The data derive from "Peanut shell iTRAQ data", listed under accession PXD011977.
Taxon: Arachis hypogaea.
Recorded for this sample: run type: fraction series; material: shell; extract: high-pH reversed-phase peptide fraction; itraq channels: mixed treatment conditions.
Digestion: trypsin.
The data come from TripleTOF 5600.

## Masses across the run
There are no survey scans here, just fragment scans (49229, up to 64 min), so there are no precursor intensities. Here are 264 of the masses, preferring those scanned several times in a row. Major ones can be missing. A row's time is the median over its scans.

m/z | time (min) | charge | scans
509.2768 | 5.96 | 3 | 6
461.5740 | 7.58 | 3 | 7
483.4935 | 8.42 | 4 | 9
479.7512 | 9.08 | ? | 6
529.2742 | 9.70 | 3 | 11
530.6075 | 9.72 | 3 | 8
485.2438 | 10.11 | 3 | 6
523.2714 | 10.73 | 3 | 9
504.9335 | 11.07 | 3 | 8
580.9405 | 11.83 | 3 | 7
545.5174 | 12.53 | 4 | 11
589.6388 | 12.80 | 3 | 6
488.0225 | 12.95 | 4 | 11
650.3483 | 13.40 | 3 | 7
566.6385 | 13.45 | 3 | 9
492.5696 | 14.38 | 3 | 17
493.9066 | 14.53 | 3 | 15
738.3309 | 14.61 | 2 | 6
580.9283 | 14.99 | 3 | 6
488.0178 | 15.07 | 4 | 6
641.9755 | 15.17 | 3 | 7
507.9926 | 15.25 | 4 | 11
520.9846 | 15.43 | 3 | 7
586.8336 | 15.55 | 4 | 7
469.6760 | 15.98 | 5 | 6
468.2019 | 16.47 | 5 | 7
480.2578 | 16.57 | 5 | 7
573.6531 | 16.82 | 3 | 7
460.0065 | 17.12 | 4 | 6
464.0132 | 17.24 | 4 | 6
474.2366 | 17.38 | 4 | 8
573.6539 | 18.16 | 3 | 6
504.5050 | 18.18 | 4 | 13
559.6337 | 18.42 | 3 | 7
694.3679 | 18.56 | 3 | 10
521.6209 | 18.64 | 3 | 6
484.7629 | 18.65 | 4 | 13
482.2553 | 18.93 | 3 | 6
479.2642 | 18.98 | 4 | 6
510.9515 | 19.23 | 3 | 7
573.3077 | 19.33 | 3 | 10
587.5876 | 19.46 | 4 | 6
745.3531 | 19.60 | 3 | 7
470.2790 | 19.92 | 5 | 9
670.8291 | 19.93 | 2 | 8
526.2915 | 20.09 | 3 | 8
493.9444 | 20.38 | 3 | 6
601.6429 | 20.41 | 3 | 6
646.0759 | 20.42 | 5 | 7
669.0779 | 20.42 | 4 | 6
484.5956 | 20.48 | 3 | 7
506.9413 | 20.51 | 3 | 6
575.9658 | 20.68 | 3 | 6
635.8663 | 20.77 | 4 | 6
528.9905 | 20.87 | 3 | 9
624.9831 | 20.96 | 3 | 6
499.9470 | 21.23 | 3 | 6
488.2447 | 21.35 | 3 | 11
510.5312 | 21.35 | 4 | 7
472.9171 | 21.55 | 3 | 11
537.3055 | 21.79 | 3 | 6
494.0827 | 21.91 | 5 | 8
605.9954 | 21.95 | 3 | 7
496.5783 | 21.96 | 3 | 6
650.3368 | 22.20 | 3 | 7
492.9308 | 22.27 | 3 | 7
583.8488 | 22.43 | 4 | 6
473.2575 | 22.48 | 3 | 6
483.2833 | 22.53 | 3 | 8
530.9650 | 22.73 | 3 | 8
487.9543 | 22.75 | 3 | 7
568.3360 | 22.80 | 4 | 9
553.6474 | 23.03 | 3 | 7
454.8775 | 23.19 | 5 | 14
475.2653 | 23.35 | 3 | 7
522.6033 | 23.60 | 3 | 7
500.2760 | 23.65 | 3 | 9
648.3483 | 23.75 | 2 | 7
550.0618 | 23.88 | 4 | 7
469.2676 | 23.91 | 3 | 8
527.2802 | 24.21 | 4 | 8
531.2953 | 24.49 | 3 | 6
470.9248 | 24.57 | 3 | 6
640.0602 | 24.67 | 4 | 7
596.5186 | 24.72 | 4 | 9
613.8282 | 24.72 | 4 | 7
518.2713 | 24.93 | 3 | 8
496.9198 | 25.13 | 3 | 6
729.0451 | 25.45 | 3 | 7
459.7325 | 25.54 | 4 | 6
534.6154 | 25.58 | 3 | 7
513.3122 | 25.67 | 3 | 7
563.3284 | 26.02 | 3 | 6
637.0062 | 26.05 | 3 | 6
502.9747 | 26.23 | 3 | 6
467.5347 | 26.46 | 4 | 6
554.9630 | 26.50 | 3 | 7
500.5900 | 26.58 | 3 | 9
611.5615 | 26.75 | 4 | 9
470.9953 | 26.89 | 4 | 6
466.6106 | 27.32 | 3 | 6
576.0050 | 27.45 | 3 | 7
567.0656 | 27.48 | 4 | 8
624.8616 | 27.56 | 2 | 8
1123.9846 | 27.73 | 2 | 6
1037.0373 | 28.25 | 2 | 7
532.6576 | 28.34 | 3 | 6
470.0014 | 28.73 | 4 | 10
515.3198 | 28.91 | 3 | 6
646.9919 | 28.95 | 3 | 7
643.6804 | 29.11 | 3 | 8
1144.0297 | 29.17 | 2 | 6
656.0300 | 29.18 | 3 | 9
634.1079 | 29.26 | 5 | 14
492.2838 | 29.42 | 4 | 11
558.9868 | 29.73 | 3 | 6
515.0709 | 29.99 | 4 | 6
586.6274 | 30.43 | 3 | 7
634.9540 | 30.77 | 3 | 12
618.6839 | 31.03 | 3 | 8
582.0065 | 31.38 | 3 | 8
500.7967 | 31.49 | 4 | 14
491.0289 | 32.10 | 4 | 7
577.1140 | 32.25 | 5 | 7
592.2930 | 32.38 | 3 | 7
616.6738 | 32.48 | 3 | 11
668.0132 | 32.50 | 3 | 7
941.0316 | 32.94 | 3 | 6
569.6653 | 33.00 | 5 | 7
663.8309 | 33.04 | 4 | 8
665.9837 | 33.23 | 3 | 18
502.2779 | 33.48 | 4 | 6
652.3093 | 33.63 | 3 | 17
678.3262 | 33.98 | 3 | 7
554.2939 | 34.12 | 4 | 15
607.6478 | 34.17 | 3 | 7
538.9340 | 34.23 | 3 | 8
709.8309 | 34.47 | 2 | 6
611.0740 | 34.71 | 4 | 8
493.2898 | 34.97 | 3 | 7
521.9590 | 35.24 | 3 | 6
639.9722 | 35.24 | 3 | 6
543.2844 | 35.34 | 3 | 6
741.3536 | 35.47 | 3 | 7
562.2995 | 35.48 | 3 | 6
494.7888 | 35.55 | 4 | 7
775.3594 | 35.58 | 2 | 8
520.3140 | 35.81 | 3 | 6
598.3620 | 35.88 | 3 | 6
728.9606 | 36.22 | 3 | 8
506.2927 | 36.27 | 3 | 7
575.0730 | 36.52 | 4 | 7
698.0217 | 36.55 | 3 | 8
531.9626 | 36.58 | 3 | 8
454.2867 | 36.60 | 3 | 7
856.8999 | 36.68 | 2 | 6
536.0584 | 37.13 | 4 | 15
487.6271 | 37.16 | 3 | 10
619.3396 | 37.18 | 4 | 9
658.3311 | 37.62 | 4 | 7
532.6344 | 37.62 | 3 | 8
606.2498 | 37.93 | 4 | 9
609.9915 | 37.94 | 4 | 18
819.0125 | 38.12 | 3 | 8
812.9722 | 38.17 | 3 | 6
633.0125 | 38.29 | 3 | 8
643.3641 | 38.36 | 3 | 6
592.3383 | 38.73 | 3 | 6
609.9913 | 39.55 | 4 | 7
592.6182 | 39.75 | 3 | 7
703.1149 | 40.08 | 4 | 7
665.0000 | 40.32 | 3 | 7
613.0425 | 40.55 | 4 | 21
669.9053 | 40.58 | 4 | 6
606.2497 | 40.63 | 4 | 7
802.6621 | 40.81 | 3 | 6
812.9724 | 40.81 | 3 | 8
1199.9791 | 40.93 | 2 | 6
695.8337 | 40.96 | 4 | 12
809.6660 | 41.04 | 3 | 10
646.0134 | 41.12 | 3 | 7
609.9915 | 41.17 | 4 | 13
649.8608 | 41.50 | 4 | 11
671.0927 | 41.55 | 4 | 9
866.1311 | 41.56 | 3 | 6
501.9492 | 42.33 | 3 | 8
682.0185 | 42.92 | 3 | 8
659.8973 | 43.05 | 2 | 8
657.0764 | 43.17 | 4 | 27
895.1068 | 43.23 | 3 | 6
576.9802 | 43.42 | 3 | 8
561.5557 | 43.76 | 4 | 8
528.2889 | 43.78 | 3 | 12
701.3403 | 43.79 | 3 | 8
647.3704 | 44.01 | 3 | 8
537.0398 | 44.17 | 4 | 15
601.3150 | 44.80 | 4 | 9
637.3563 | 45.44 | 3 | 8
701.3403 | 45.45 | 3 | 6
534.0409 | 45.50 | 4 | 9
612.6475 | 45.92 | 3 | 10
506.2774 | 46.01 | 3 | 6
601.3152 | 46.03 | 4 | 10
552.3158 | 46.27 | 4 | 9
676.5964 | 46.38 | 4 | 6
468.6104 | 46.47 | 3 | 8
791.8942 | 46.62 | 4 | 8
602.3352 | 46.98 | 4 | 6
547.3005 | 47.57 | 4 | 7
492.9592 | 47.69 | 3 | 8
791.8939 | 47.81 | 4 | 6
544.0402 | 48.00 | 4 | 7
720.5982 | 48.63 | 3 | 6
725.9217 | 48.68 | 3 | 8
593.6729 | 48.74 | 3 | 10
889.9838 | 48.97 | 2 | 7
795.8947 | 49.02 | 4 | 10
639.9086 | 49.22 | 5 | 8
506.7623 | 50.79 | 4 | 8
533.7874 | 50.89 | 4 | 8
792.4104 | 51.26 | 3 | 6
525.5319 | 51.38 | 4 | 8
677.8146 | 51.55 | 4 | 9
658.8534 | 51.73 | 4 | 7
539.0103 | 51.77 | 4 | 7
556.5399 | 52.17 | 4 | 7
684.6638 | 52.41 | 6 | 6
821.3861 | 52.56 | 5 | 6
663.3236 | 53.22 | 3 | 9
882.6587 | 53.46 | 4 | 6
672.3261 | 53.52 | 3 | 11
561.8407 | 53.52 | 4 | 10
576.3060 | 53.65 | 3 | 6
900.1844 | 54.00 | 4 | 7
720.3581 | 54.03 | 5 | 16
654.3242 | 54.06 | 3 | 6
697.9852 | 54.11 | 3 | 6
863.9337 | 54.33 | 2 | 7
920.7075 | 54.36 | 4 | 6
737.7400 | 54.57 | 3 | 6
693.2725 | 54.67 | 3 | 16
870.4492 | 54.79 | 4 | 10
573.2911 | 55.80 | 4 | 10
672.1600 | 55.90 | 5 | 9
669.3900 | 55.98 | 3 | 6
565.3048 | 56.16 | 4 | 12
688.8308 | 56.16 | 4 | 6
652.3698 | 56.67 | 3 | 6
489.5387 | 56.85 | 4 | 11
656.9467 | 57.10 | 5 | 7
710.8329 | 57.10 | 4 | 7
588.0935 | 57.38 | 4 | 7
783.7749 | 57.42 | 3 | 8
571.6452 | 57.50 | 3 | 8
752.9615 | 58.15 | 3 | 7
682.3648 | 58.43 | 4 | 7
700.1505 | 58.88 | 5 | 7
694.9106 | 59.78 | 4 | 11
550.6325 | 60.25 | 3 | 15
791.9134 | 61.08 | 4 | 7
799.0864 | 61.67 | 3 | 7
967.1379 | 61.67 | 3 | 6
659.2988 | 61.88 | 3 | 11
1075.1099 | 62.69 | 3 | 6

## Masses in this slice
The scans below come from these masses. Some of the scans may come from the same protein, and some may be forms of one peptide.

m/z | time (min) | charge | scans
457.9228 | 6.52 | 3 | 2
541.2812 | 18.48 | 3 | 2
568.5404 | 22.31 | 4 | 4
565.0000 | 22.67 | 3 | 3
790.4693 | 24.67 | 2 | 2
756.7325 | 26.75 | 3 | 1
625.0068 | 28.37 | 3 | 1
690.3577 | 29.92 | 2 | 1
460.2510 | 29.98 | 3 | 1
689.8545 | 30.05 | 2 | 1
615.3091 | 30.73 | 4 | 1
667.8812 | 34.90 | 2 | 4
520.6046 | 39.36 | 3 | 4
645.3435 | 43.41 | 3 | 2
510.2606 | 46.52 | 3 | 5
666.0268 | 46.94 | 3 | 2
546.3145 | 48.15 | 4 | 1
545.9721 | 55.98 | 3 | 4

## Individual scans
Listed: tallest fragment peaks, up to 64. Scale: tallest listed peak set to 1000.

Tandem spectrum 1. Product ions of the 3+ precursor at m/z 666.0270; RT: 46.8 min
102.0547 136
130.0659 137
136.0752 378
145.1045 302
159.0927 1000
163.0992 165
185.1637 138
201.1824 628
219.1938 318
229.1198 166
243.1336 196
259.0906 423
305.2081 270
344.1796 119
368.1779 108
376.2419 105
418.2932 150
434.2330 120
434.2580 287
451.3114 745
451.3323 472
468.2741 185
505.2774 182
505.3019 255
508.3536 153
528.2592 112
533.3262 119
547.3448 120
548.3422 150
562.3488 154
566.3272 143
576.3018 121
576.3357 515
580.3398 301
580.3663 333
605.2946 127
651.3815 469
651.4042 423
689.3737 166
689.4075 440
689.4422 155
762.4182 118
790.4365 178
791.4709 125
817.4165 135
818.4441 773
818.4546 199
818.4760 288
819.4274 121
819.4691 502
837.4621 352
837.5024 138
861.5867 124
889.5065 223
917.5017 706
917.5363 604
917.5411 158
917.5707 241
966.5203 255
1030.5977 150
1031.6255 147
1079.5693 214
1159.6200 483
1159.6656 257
Identified fragments: 451.3114 is y1+, 580.3663 is y2+, 651.4042 is y3+, 837.4621 is y4+, 966.5203 is y5+, 1079.5693 is y6+, 434.2580 is b1+, 505.3019 is b2+, 576.3357 is b3+, 689.4075 is b4+, 818.4546 is b5+, 917.5363 is b6+, 1030.5977 is b7+, 1159.6656 is b8+, 562.3488 is y2-H2O+, 819.4691 is y4-H2O+, 548.3422 is a3+, 102.0547 is immonium E, 159.0927 is immonium W, 305.2081 is tag ion
Top candidate: [iTRAQ8plex]-EAALEVIEWAEK[iTRAQ8plex]
How sure: high, 99%

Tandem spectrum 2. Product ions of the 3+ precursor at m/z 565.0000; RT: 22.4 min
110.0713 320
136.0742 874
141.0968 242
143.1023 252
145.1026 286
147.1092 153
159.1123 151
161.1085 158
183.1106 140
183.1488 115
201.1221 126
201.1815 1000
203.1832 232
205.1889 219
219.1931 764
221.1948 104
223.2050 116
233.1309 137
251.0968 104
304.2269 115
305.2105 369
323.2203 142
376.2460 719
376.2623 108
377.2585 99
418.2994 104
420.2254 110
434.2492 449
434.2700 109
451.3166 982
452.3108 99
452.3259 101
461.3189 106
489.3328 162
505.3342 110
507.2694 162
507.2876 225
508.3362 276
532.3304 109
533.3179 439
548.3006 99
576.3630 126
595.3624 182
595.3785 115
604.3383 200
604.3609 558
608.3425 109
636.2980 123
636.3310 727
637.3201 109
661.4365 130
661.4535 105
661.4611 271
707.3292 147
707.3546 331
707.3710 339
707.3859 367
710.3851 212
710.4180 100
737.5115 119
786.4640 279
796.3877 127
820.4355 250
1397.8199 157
Identified fragments: 451.3166 is y1+, 661.4535 is y3+, 434.2492 is b1+, 533.3179 is b2+, 604.3609 is b3+, 786.4640 is b5-H2O+, 505.3342 is a2+, 576.3630 is a3+, 305.2105 is tag ion, 452.3259 is y1+ isotope
Top candidate: [iTRAQ8plex]-EVAISVEPLK[iTRAQ8plex]
How sure: high, 99%

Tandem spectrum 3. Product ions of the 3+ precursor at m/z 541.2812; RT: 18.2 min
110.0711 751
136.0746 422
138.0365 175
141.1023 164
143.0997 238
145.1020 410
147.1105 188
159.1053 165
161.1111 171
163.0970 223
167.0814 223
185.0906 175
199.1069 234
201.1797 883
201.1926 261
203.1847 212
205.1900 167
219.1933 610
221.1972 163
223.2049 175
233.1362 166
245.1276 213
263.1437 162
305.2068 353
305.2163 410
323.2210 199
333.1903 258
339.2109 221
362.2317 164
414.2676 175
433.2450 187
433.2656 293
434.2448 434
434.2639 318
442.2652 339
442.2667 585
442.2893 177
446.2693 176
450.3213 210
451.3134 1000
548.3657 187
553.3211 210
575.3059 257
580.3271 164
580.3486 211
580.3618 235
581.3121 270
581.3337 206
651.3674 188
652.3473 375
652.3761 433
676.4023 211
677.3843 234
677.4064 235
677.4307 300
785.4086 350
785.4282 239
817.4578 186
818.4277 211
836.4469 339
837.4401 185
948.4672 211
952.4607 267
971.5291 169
Identified fragments: 333.1903 is y3+, 446.2693 is y4+, 575.3059 is y5+, 837.4401 is y7+, 952.4607 is y8+, 442.2667 is b1+, 785.4086 is b4+, 948.4672 is b5+, 245.1276 is y2-NH3+, 652.3761 is b3-H2O+, 414.2676 is a1+, 110.0711 is immonium H, 136.0746 is immonium Y, 305.2068 is tag ion
Top candidate: [iTRAQ8plex]-HVEDYVELASR
How sure: high, 99%

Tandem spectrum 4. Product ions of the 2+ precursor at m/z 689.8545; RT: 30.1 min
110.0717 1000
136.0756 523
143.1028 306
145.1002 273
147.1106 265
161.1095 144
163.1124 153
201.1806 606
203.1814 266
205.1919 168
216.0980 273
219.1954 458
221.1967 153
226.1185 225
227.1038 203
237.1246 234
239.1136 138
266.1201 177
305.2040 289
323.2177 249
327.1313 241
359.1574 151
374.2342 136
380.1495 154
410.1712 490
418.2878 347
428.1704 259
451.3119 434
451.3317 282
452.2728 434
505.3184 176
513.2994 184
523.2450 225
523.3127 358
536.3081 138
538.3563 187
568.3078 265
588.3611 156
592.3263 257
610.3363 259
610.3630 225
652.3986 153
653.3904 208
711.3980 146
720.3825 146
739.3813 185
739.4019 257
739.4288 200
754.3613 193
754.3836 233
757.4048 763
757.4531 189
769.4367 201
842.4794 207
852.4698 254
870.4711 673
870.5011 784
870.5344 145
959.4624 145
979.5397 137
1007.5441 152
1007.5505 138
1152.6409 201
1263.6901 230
Identified fragments: 452.2728 is b1+, 523.3127 is b2+, 610.3630 is b3+, 757.4048 is b4+, 870.5011 is b5+, 1007.5505 is b6+, 568.3078 is b7++, 1263.6901 is b8+, 226.1185 is y2-H2O+, 227.1038 is y2-NH3+, 505.3184 is b2-H2O+, 592.3263 is b3-H2O+, 739.4019 is b4-H2O+, 852.4698 is b5-H2O+, 110.0717 is immonium H, 305.2040 is tag ion
Top candidate: [iTRAQ8plex]-FASFIHQQP
How sure: high, 99%

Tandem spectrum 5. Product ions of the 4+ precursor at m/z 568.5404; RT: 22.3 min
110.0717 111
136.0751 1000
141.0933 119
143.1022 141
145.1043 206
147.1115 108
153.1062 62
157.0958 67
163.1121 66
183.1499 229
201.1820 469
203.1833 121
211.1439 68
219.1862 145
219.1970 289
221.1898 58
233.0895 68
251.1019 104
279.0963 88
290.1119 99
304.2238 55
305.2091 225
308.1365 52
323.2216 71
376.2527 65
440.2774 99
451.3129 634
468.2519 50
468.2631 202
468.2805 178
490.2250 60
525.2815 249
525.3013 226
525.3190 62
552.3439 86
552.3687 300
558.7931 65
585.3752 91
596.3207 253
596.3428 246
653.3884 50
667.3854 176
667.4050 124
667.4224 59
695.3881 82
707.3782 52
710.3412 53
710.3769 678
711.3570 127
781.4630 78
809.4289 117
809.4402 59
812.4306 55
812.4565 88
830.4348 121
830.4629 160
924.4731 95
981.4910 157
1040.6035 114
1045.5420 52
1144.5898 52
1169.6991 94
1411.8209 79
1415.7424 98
Identified fragments: 451.3129 is y1+, 552.3687 is y2+, 667.3854 is y3+, 830.4629 is y4+, 1040.6035 is y6+, 468.2805 is b1+, 525.3013 is b2+, 596.3428 is b3+, 710.3769 is b4+, 809.4402 is b5+, 924.4731 is b6+, 981.4910 is b7+, 1144.5898 is b8+, 812.4565 is y4-H2O+, 440.2774 is a1+, 781.4630 is a5+, 183.1499 is PI-CO internal, 211.1439 is PI internal, 233.0895 is YS-H2O internal, 251.1019 is YS internal, 279.0963 is YD internal, 136.0751 is immonium Y, 305.2091 is tag ion
Top candidate: [iTRAQ8plex]-YGANVDGYSPIYDTK[iTRAQ8plex]
How sure: high, 99%

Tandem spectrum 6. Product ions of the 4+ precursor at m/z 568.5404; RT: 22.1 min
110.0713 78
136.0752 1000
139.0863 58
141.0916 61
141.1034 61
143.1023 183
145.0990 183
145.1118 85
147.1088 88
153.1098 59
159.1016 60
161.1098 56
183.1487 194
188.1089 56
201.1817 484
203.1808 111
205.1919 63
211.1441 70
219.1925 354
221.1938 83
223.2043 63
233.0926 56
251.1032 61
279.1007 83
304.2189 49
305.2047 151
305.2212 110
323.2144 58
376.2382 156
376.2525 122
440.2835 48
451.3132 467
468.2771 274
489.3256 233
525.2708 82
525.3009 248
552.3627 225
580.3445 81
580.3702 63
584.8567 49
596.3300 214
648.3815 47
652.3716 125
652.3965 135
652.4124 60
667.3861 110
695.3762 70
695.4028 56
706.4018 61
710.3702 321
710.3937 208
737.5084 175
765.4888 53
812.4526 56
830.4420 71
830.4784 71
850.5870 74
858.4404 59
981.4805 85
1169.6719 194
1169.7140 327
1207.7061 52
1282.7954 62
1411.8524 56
The same precursor as scan 5 and at about the same time. The peaks in common include that scan's b1+, b2+, b3+, b4+, b7+, y1+, y2+ and y3+.
Identified fragments: 451.3132 is y1+, 552.3627 is y2+, 667.3861 is y3+, 830.4420 is y4+, 468.2771 is b1+, 525.3009 is b2+, 596.3300 is b3+, 710.3702 is b4+, 981.4805 is b7+, 812.4526 is y4-H2O+, 440.2835 is a1+, 136.0752 is immonium Y, 305.2047 is tag ion
Top candidate: [iTRAQ8plex]-YGANVDGYSPIYDTK[iTRAQ8plex]
How sure: high, 99%

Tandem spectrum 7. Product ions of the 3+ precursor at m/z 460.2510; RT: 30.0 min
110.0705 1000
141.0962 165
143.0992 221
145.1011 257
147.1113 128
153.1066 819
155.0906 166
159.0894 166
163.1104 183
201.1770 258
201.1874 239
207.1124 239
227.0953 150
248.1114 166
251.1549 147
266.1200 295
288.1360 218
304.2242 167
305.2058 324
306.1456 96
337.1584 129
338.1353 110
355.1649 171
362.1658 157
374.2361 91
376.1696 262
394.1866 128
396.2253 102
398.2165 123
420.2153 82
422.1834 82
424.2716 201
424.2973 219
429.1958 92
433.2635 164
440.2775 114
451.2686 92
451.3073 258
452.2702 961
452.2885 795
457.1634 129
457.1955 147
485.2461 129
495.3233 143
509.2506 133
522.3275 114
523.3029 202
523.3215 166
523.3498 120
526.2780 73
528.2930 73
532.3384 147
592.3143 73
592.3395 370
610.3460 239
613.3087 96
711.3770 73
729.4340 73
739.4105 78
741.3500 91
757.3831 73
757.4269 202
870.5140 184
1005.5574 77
Identified fragments: 509.2506 is y4+, 452.2885 is b1+, 523.3215 is b2+, 610.3460 is b3+, 757.4269 is b4+, 870.5140 is b5+, 355.1649 is y3-NH3+, 420.2153 is y7-NH3++, 592.3395 is b3-H2O+, 739.4105 is b4-H2O+, 424.2973 is a1+, 495.3233 is a2+, 729.4340 is a4+, 288.1360 is ASF-H2O internal, 306.1456 is ASF internal, 394.1866 is HQQ internal, 398.2165 is FIH internal, 526.2780 is FIHQ internal, 110.0705 is immonium H
Top candidate: [iTRAQ8plex]-FASFIHQQP
How sure: high, 99%

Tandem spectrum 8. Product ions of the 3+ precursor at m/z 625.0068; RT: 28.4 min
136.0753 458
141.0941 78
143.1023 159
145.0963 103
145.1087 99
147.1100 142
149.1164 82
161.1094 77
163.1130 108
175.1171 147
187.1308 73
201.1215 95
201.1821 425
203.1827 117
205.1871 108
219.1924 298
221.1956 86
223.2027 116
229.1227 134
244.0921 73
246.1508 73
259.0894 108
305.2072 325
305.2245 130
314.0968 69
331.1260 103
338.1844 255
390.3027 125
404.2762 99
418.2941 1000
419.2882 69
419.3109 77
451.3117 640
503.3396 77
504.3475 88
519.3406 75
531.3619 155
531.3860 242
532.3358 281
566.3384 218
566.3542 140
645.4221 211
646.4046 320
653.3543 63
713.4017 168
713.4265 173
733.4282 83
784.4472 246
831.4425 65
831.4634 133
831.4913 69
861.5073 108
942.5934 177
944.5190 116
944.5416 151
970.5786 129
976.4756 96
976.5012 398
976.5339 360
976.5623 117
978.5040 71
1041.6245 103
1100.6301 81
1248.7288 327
Identified fragments: 451.3117 is y1+, 566.3384 is y2+, 713.4017 is y3+, 784.4472 is y4+, 418.2941 is b1+, 531.3860 is b2+, 646.4046 is b3+, 733.4282 is b4+, 861.5073 is b5+, 976.5339 is b6+, 390.3027 is a1+, 331.1260 is DSQ internal, 305.2072 is tag ion
Top candidate: [iTRAQ8plex]-IIDSQDIAFDK[iTRAQ8plex]
How sure: high, 99%

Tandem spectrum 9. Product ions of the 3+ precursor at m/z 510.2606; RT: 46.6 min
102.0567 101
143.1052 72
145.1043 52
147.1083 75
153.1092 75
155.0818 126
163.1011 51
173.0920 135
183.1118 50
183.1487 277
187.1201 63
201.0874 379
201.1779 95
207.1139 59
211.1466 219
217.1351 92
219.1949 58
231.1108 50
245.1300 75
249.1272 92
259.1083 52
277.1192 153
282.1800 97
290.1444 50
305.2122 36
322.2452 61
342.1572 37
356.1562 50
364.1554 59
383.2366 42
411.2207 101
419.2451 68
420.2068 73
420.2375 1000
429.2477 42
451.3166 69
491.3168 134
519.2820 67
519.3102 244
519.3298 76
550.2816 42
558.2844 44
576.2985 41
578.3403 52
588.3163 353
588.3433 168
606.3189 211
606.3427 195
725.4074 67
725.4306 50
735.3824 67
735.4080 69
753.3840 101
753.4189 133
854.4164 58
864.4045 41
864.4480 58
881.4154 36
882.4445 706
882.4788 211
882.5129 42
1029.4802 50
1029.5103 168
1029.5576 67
Identified fragments: 290.1444 is y3+, 420.2375 is b1+, 519.3102 is b2+, 606.3427 is b3+, 753.4189 is b4+, 882.4445 is b5+, 1029.5103 is b6+, 201.0874 is y2-H2O+, 588.3163 is b3-H2O+, 735.4080 is b4-H2O+, 864.4480 is b5-H2O+, 491.3168 is a2+, 578.3403 is a3+, 725.4074 is a4+, 183.1487 is PI-CO internal, 211.1466 is PI internal, 217.1351 is FP-CO internal, 245.1300 is FP internal, 249.1272 is FE-CO internal, 259.1083 is FE-H2O internal, 277.1192 is FE internal, 282.1800 is PIA internal, 364.1554 is SFE internal, 411.2207 is PIAE internal, 429.2477 is FPIA internal, 102.0567 is immonium E, 305.2122 is tag ion
Top candidate: [iTRAQ8plex]-DVSFEFPIAEA
How sure: high, 99%

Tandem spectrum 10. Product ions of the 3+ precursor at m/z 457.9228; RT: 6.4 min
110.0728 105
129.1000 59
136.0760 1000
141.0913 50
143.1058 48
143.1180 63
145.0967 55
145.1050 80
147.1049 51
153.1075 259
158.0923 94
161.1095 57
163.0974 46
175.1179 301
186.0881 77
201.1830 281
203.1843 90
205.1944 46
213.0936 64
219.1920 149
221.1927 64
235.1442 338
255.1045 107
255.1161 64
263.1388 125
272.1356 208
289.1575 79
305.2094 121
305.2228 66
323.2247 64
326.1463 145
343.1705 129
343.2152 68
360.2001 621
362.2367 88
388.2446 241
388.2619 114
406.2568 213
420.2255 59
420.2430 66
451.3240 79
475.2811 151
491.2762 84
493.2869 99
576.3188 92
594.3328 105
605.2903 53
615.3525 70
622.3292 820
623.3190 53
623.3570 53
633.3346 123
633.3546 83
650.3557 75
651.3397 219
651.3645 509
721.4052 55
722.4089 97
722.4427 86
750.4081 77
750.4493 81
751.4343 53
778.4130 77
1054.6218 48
Identified fragments: 175.1179 is y1+, 289.1575 is y2+, 360.2001 is y3+, 622.3292 is y5+, 721.4052 is y6+, 778.4130 is y7+, 406.2568 is b1+, 493.2869 is b2+, 594.3328 is b3+, 651.3645 is b4+, 750.4493 is b5+, 158.0923 is y1-NH3+, 272.1356 is y2-NH3+, 343.1705 is y3-NH3+, 605.2903 is y5-NH3+, 475.2811 is b2-H2O+, 576.3188 is b3-H2O+, 633.3546 is b4-H2O+, 623.3570 is a4+, 186.0881 is AN internal, 235.1442 is VY-CO internal, 263.1388 is VY internal, 136.0760 is immonium Y, 305.2094 is tag ion
Top candidate: [iTRAQ8plex]-TSTGVYVANR
How sure: high, 99%

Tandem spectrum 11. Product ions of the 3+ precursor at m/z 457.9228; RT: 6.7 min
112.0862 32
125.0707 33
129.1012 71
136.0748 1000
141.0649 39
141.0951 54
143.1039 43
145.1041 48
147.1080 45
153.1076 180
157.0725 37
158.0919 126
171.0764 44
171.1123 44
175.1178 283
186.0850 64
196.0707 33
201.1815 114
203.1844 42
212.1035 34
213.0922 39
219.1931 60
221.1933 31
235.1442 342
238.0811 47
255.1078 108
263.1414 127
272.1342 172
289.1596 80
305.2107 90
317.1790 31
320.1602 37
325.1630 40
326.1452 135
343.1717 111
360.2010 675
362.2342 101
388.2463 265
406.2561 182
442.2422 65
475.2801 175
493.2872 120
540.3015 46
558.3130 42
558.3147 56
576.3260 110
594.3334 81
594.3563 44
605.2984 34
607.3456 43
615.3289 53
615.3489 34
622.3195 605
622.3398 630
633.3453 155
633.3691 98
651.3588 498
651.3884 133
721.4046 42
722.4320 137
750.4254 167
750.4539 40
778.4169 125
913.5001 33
The same precursor as scan 10 and at about the same time. The peaks in common include scan 10's b3+, b4+, y1+, y2+, y3+, y5+, y6+ and y7+.
Identified fragments: 175.1178 is y1+, 289.1596 is y2+, 360.2010 is y3+, 622.3398 is y5+, 721.4046 is y6+, 778.4169 is y7+, 406.2561 is b1+, 493.2872 is b2+, 594.3334 is b3+, 651.3588 is b4+, 750.4254 is b5+, 913.5001 is b6+, 158.0919 is y1-NH3+, 272.1342 is y2-NH3+, 343.1717 is y3-NH3+, 442.2422 is y4-NH3+, 605.2984 is y5-NH3+, 475.2801 is b2-H2O+, 576.3260 is b3-H2O+, 633.3453 is b4-H2O+, 722.4320 is a5+, 171.1123 is VA internal, 186.0850 is AN internal, 235.1442 is VY-CO internal, 263.1414 is VY internal, 320.1602 is GVY internal, 112.0862 is immonium R-NH3, 136.0748 is immonium Y, 305.2107 is tag ion
Top candidate: [iTRAQ8plex]-TSTGVYVANR
How sure: high, 99%

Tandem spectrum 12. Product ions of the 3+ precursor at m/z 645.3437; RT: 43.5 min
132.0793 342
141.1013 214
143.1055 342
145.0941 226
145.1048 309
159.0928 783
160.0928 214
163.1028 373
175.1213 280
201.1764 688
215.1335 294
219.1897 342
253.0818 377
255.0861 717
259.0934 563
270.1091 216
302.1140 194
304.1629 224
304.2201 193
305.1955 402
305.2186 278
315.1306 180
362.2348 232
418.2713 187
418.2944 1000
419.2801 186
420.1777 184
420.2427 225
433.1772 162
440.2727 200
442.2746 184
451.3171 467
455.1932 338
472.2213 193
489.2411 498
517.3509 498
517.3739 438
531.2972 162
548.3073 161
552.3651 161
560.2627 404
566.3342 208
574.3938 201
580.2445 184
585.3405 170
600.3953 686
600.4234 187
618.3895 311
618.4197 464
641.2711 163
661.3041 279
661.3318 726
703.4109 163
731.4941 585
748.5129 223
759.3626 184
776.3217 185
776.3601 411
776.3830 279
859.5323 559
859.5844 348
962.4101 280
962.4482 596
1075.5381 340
Identified fragments: 175.1213 is y1+, 304.1629 is y2+, 489.2411 is y4+, 560.2627 is y5+, 661.3318 is y6+, 776.3601 is y7+, 962.4482 is y8+, 1075.5381 is y9+, 418.2944 is b1+, 517.3739 is b2+, 618.4197 is b3+, 731.4941 is b4+, 859.5323 is b5+, 472.2213 is y4-NH3+, 759.3626 is y7-NH3+, 600.3953 is b3-H2O+, 315.1306 is GQE internal, 442.2746 is VTLQ internal, 159.0928 is immonium W, 305.2186 is tag ion, 160.0928 is immonium W isotope
Top candidate: [iTRAQ8plex]-LVTLQIWDTAGQER
How sure: high, 99%

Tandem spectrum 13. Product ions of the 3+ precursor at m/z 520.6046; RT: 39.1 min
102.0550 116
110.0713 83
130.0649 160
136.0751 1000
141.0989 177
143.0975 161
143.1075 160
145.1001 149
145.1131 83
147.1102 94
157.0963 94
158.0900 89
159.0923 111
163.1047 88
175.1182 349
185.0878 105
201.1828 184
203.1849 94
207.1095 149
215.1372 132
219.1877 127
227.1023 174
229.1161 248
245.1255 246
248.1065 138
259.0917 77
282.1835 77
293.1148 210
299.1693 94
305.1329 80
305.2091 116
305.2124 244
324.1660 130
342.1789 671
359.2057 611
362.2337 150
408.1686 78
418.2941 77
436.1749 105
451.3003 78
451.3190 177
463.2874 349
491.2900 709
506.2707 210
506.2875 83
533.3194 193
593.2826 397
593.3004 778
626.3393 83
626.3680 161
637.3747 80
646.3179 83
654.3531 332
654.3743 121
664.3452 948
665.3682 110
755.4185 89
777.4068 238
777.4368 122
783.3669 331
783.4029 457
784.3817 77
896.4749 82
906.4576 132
Identified fragments: 175.1182 is y1+, 359.2057 is y3+, 506.2707 is y4+, 593.3004 is y5+, 664.3452 is y6+, 777.4368 is y7+, 906.4576 is y8+, 491.2900 is b1+, 654.3531 is b2+, 783.4029 is b3+, 896.4749 is b4+, 158.0900 is y1-NH3+, 245.1255 is y2-NH3+, 342.1789 is y3-NH3+, 646.3179 is y6-H2O+, 324.1660 is y6-NH3++, 463.2874 is a1+, 626.3680 is a2+, 755.4185 is a3+, 157.0963 is PS-CO internal, 185.0878 is PS internal, 293.1148 is YE internal, 102.0550 is immonium E, 136.0751 is immonium Y, 159.0923 is immonium W, 305.2124 is tag ion
Top candidate: [iTRAQ8plex]-WYEIASFPSR
How sure: high, 99%

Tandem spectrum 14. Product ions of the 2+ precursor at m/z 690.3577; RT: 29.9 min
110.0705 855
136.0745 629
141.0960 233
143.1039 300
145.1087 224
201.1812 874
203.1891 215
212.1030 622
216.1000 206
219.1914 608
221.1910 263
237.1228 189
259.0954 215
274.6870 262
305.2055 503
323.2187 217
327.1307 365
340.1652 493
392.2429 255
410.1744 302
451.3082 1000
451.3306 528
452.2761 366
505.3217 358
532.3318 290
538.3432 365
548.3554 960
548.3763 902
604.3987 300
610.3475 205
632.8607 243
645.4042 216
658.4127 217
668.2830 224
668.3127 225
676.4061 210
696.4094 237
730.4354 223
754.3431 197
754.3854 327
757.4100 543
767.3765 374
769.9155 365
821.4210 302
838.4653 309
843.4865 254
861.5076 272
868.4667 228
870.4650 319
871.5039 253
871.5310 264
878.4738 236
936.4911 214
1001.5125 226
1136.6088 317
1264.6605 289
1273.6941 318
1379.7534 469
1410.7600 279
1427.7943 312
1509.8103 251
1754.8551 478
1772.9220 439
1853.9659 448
Identified fragments: 452.2761 is b1+, 610.3475 is b3+, 757.4100 is b4+, 1136.6088 is b7+, 1264.6605 is b8+, 505.3217 is b2-H2O+, 110.0705 is immonium H
Top candidate: [iTRAQ8plex]-FASFIHQ[Deamidated]QP
How sure: low, 55%
Lower-ranked matches: [iTRAQ8plex]-FASFIHQQ[Deamidated]P (very low, 10%); [iTRAQ8plex]-FASFIHQQP selected as M+1 (very low, 5%); something unlisted (very low, 30%)

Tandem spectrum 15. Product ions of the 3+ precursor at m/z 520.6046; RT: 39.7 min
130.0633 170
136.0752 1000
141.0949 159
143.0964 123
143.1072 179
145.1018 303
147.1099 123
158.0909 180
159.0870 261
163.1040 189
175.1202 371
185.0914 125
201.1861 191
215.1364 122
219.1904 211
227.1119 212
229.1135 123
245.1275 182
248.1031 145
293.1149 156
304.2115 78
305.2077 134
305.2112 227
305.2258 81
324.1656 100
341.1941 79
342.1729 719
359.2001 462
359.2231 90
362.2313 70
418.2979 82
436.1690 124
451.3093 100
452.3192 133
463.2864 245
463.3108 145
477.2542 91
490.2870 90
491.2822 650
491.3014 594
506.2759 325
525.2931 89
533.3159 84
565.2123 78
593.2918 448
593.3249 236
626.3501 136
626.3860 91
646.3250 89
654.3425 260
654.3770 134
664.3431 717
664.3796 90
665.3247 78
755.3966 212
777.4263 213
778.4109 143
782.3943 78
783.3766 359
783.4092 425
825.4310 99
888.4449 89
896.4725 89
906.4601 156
The same precursor as scan 13. Recurring here: scan 13's b4+, y1+, y3+, y4+, y5+, y6+, y7+ and y8+.
Identified fragments: 175.1202 is y1+, 359.2001 is y3+, 506.2759 is y4+, 593.2918 is y5+, 664.3431 is y6+, 777.4263 is y7+, 906.4601 is y8+, 491.3014 is b1+, 654.3425 is b2+, 783.4092 is b3+, 896.4725 is b4+, 158.0909 is y1-NH3+, 245.1275 is y2-NH3+, 341.1941 is y3-H2O+, 342.1729 is y3-NH3+, 646.3250 is y6-H2O+, 324.1656 is y6-NH3++, 888.4449 is y8-H2O+, 463.2864 is a1+, 626.3501 is a2+, 755.3966 is a3+, 185.0914 is PS internal, 293.1149 is YE internal, 136.0752 is immonium Y, 305.2112 is tag ion
Top candidate: [iTRAQ8plex]-WYEIASFPSR
How sure: high, 99%

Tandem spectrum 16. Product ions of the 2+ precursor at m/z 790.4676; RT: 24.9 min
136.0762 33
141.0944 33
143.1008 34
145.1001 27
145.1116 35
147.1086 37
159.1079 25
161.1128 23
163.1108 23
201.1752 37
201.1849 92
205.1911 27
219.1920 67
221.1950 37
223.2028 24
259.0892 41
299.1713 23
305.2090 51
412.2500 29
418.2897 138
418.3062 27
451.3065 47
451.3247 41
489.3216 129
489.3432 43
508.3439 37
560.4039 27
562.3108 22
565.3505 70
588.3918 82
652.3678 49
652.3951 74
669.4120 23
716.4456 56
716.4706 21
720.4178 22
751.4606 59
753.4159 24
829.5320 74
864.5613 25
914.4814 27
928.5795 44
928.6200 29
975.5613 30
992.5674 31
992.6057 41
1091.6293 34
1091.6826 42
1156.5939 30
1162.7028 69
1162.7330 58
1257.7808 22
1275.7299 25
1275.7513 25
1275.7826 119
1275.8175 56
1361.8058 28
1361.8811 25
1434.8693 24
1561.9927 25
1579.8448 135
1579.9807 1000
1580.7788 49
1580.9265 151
Identified fragments: 451.3247 is y1+, 1091.6293 is y6+, 418.2897 is b1+, 489.3432 is b2+, 588.3918 is b3+, 992.5674 is b6+, 560.4039 is a3+
Top candidate: [iTRAQ8plex]-IAVMC[Carbamidomethyl]IHK[iTRAQ8plex]
How sure: medium, 80%
Lower-ranked matches: something unlisted (very low, 20%)

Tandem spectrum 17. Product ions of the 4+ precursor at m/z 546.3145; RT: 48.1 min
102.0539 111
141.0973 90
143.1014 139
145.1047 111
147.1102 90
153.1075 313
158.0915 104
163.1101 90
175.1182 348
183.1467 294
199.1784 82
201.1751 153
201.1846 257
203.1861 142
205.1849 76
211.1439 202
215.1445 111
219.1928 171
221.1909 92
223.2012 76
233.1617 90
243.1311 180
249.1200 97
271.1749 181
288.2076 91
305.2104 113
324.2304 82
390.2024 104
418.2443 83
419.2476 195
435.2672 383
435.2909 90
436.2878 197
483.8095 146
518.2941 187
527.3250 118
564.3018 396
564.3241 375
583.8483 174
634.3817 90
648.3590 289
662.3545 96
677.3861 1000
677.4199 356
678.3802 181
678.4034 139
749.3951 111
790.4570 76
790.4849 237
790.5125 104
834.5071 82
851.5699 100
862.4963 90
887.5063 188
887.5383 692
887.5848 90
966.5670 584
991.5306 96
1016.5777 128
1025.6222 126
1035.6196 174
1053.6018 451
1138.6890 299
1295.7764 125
Identified fragments: 175.1182 is y1+, 288.2076 is y2+, 435.2672 is y3+, 564.3241 is y4+, 677.3861 is y5+, 790.4849 is y6+, 887.5383 is y7+, 1016.5777 is y8+, 419.2476 is b1+, 851.5699 is b2+, 966.5670 is b3+, 483.8095 is b3++, 1053.6018 is b4+, 527.3250 is b4++, 583.8483 is b5++, 1295.7764 is b6+, 648.3590 is b6++, 158.0915 is y1-NH3+, 271.1749 is y2-NH3+, 418.2443 is y3-NH3+, 834.5071 is b2-NH3+, 1035.6196 is b4-H2O+, 518.2941 is b4-H2O++, 1025.6222 is a4+, 183.1467 is PL-CO internal, 211.1439 is PL internal, 243.1311 is LE internal, 324.2304 is PLL internal, 390.2024 is LEF internal, 102.0539 is immonium E, 305.2104 is tag ion, 678.3802 is y5+ isotope
Top candidate: [iTRAQ8plex]-NK[iTRAQ8plex]DSLEPLLEFLR
How sure: high, 99%

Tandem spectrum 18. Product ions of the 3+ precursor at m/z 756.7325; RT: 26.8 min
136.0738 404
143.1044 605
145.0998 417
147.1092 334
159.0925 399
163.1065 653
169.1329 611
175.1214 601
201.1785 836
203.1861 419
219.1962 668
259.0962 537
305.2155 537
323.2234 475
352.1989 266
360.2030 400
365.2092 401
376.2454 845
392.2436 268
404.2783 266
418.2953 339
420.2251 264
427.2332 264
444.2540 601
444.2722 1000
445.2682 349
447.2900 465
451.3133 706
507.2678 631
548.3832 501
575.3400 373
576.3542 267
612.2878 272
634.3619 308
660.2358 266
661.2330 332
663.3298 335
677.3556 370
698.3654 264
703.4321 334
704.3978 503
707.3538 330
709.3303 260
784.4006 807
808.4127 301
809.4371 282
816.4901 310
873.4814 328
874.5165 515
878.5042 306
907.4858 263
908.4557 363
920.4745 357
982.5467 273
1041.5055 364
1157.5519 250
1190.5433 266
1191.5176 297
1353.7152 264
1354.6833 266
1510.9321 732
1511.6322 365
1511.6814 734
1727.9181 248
Identified fragments: 451.3133 is y1+, 548.3832 is y2+, 809.4371 is y4+, 420.2251 is b1+, 576.3542 is b2+, 392.2436 is a1+
Top candidate: [iTRAQ8plex]-DRVC[Carbamidomethyl]ASSLEHC[Carbamidomethyl]TPK[iTRAQ8plex]
How sure: medium, 65%
Lower-ranked matches: something unlisted (very low, 35%)

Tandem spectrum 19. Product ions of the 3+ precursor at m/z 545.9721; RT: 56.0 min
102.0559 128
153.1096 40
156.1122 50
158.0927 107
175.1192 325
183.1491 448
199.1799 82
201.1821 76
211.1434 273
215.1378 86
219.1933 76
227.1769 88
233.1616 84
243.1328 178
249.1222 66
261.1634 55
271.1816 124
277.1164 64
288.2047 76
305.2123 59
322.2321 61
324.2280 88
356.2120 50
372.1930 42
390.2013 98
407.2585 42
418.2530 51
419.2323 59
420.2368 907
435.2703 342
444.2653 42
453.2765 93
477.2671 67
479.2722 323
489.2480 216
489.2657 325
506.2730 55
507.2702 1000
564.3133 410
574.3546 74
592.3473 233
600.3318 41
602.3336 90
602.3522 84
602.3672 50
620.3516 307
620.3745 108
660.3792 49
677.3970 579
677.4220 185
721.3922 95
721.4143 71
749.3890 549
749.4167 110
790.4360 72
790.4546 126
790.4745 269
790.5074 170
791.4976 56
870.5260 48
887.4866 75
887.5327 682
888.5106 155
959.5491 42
Compared with scan 17, this peptide measures about 546.33 Da lighter. Shared peaks include scan 17's y1+, y2+, y3+, y4+, y5+, y6+ and y7+. Moved by the same mass: scan 17's b3+ to 420.2368 (b1+ here), b4+ to 507.2702 (b2+ here).
Identified fragments: 175.1192 is y1+, 288.2047 is y2+, 435.2703 is y3+, 564.3133 is y4+, 677.3970 is y5+, 790.4745 is y6+, 887.5327 is y7+, 444.2653 is y7++, 420.2368 is b1+, 507.2702 is b2+, 620.3516 is b3+, 749.3890 is b4+, 959.5491 is b6+, 158.0927 is y1-NH3+, 271.1816 is y2-NH3+, 418.2530 is y3-NH3+, 660.3792 is y5-NH3+, 870.5260 is y7-NH3+, 600.3318 is y10-NH3++, 489.2657 is b2-H2O+, 602.3522 is b3-H2O+, 479.2722 is a2+, 592.3473 is a3+, 721.3922 is a4+, 183.1491 is PL-CO internal, 199.1799 is LL-CO internal, 211.1434 is PL internal, 215.1378 is LE-CO internal, 227.1769 is LL internal, 233.1616 is FL-CO internal, 243.1328 is LE internal, 249.1222 is EF-CO internal, 261.1634 is FL internal, 277.1164 is EF internal, 324.2280 is PLL internal, 356.2120 is LLE internal, 372.1930 is LEF-H2O internal, 390.2013 is LEF internal, 453.2765 is LEPL internal, 102.0559 is immonium E, 305.2123 is tag ion
Top candidate: [iTRAQ8plex]-DSLEPLLEFLR
How sure: high, 99%

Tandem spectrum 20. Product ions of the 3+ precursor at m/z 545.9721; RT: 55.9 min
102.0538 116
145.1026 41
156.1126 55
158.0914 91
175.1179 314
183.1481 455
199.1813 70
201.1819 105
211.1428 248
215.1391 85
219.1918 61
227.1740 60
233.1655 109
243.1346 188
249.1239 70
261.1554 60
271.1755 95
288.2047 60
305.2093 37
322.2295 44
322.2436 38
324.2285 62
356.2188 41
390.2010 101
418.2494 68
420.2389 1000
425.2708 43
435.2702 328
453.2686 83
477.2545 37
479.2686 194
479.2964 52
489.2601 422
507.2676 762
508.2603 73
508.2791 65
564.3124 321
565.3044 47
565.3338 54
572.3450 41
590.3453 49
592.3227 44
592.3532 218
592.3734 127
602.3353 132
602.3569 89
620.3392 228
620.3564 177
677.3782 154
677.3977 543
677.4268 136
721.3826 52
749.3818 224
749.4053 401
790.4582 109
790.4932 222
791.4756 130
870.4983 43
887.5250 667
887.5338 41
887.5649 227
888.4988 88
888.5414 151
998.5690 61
Same precursor as scan 19 and at about the same time. The peaks in common include that scan's b3+, b4+, y1+, y2+, y3+, y4+, y5+ and y7+.
Identified fragments: 175.1179 is y1+, 288.2047 is y2+, 435.2702 is y3+, 564.3124 is y4+, 677.3977 is y5+, 887.5338 is y7+, 565.3338 is y9++, 420.2389 is b1+, 507.2676 is b2+, 620.3564 is b3+, 749.4053 is b4+, 158.0914 is y1-NH3+, 271.1755 is y2-NH3+, 418.2494 is y3-NH3+, 870.4983 is y7-NH3+, 998.5690 is y8-H2O+, 489.2601 is b2-H2O+, 592.3532 is a3+, 183.1481 is PL-CO internal, 199.1813 is LL-CO internal, 211.1428 is PL internal, 215.1391 is LE-CO internal, 227.1740 is LL internal, 233.1655 is FL-CO internal, 243.1346 is LE internal, 261.1554 is FL internal, 324.2285 is PLL internal, 356.2188 is LLE internal, 390.2010 is LEF internal, 453.2686 is LEPL internal, 102.0538 is immonium E, 305.2093 is tag ion, 508.2791 is b2+ isotope
Top candidate: [iTRAQ8plex]-DSLEPLLEFLR
How sure: high, 99%

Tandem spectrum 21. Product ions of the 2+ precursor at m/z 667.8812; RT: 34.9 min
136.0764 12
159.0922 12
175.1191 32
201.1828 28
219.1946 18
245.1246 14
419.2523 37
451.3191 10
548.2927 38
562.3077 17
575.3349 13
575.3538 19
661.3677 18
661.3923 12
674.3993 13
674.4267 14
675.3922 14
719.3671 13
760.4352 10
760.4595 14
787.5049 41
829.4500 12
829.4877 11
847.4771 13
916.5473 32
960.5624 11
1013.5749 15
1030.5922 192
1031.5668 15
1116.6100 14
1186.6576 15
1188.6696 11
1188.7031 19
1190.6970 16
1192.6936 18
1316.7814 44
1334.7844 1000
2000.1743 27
Identified fragments: 175.1191 is y1+, 575.3538 is y5+, 674.4267 is y6+, 787.5049 is y7+, 916.5473 is y8+, 419.2523 is b1+, 548.2927 is b2+, 661.3923 is b3+, 760.4595 is b4+, 847.4771 is b5+, 960.5624 is b6+, 245.1246 is y2-NH3+, 829.4877 is b5-H2O+, 1334.7844 is parent+
Top candidate: [iTRAQ8plex]-NELVSLLSR
How sure: high, 99%

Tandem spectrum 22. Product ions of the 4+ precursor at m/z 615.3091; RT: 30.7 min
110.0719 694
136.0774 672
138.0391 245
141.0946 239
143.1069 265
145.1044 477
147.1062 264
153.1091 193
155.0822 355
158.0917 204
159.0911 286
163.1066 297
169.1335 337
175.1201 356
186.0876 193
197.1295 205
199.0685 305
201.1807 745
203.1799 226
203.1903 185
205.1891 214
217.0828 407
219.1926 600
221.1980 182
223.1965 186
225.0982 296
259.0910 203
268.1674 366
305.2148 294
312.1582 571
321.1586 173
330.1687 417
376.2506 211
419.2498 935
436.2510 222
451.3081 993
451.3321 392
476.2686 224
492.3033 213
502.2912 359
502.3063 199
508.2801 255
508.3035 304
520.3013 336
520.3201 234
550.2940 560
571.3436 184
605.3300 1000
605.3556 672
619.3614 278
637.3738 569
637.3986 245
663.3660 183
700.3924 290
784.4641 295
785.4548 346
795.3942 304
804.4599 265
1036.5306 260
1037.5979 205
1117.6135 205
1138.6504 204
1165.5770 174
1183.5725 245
Identified fragments: 175.1201 is y1+, 508.2801 is y4+, 605.3300 is y5+, 1037.5979 is y9+, 1138.6504 is y10+, 419.2498 is b1+, 520.3013 is b2+, 619.3614 is b3+, 804.4599 is b5+, 1183.5725 is b8+, 158.0917 is y1-NH3+, 321.1586 is y2-NH3+, 502.2912 is b2-H2O+, 1165.5770 is b8-H2O+, 492.3033 is a2+, 268.1674 is LPG internal, 110.0719 is immonium H, 136.0774 is immonium Y, 305.2148 is tag ion
Top candidate: [iTRAQ8plex]-NTVGQYESHTAFTLPGLYR
How sure: high, 99%

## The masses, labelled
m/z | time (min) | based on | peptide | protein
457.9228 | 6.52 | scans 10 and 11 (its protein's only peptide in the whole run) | [iTRAQ8plex]-TSTGVYVANR | Proteasome subunit beta (A0A445B427) (rests on one peptide)
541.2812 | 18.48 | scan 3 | [iTRAQ8plex]-HVEDYVELASR | leucine--tRNA ligase (A0A445AXX8)
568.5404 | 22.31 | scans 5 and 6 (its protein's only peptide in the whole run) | [iTRAQ8plex]-YGANVDGYSPIYDTK[iTRAQ8plex] | Photosystem II 10 kDa polypeptide, chloroplastic (A0A445CH92) (rests on one peptide)
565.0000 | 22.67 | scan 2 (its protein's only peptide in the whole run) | [iTRAQ8plex]-EVAISVEPLK[iTRAQ8plex] | Selenium-binding protein (A0A445AAR7) (rests on one peptide)
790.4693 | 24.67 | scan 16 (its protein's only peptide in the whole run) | [iTRAQ8plex]-IAVMC[Carbamidomethyl]IHK[iTRAQ8plex] (uncertain) | Protein kinase domain-containing protein (A0A444X0X5), if the peptide is right (rests on one peptide)
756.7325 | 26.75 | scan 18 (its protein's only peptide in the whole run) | [iTRAQ8plex]-DRVC[Carbamidomethyl]ASSLEHC[Carbamidomethyl]TPK[iTRAQ8plex] (uncertain) | Uncharacterized protein (A0A445CB93), if the peptide is right (rests on one peptide)
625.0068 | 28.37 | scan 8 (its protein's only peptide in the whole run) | [iTRAQ8plex]-IIDSQDIAFDK[iTRAQ8plex] | ATP-dependent Clp protease proteolytic subunit (A0A444XVG1) (rests on one peptide)
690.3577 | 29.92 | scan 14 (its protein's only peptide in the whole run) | [iTRAQ8plex]-FASFIHQ[Deamidated]QP (uncertain) | Alpha/beta hydrolase fold-3 domain-containing protein (A0A444X3C5), if the peptide is right (rests on one peptide)
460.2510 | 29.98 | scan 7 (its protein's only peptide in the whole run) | [iTRAQ8plex]-FASFIHQQP | Alpha/beta hydrolase fold-3 domain-containing protein (A0A444X3C5) (rests on one peptide)
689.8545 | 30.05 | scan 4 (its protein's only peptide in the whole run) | [iTRAQ8plex]-FASFIHQQP | Alpha/beta hydrolase fold-3 domain-containing protein (A0A444X3C5) (rests on one peptide)
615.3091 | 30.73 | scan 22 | [iTRAQ8plex]-NTVGQYESHTAFTLPGLYR | Sucrose synthase (A0A444YIE4)
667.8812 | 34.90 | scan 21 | [iTRAQ8plex]-NELVSLLSR | Sucrose synthase (A0A444YIE4)
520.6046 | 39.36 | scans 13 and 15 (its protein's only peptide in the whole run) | [iTRAQ8plex]-WYEIASFPSR | Lipocalin/cytosolic fatty-acid binding domain-containing protein (A0A445EMX2) (rests on one peptide)
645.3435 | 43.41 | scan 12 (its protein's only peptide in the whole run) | [iTRAQ8plex]-LVTLQIWDTAGQER | Ras-related protein Rab7 (A0A445BD97) (rests on one peptide)
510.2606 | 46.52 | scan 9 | [iTRAQ8plex]-DVSFEFPIAEA | 40S ribosomal protein S7 (A0A445DA11)
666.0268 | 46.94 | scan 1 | [iTRAQ8plex]-EAALEVIEWAEK[iTRAQ8plex] | leucine--tRNA ligase (A0A445AXX8)
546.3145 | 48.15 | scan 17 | [iTRAQ8plex]-NK[iTRAQ8plex]DSLEPLLEFLR | Sucrose synthase (A0A444YIE4)
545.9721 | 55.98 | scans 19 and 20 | [iTRAQ8plex]-DSLEPLLEFLR | Sucrose synthase (A0A444YIE4)

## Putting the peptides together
- Scans 1 and 3: 2 peptides of leucine--tRNA ligase (Ahy_B01g056063, A0A445AXX8). These scans cover residues 360-370 and 482-493 of its 967 residues.
- Scans 17, 19, 20, 21 and 22: 4 peptides of Sucrose synthase (Ahy_B06g080596, A0A444YIE4). These scans cover residues 26-34, 174-186 and 492-510 of its 813 residues.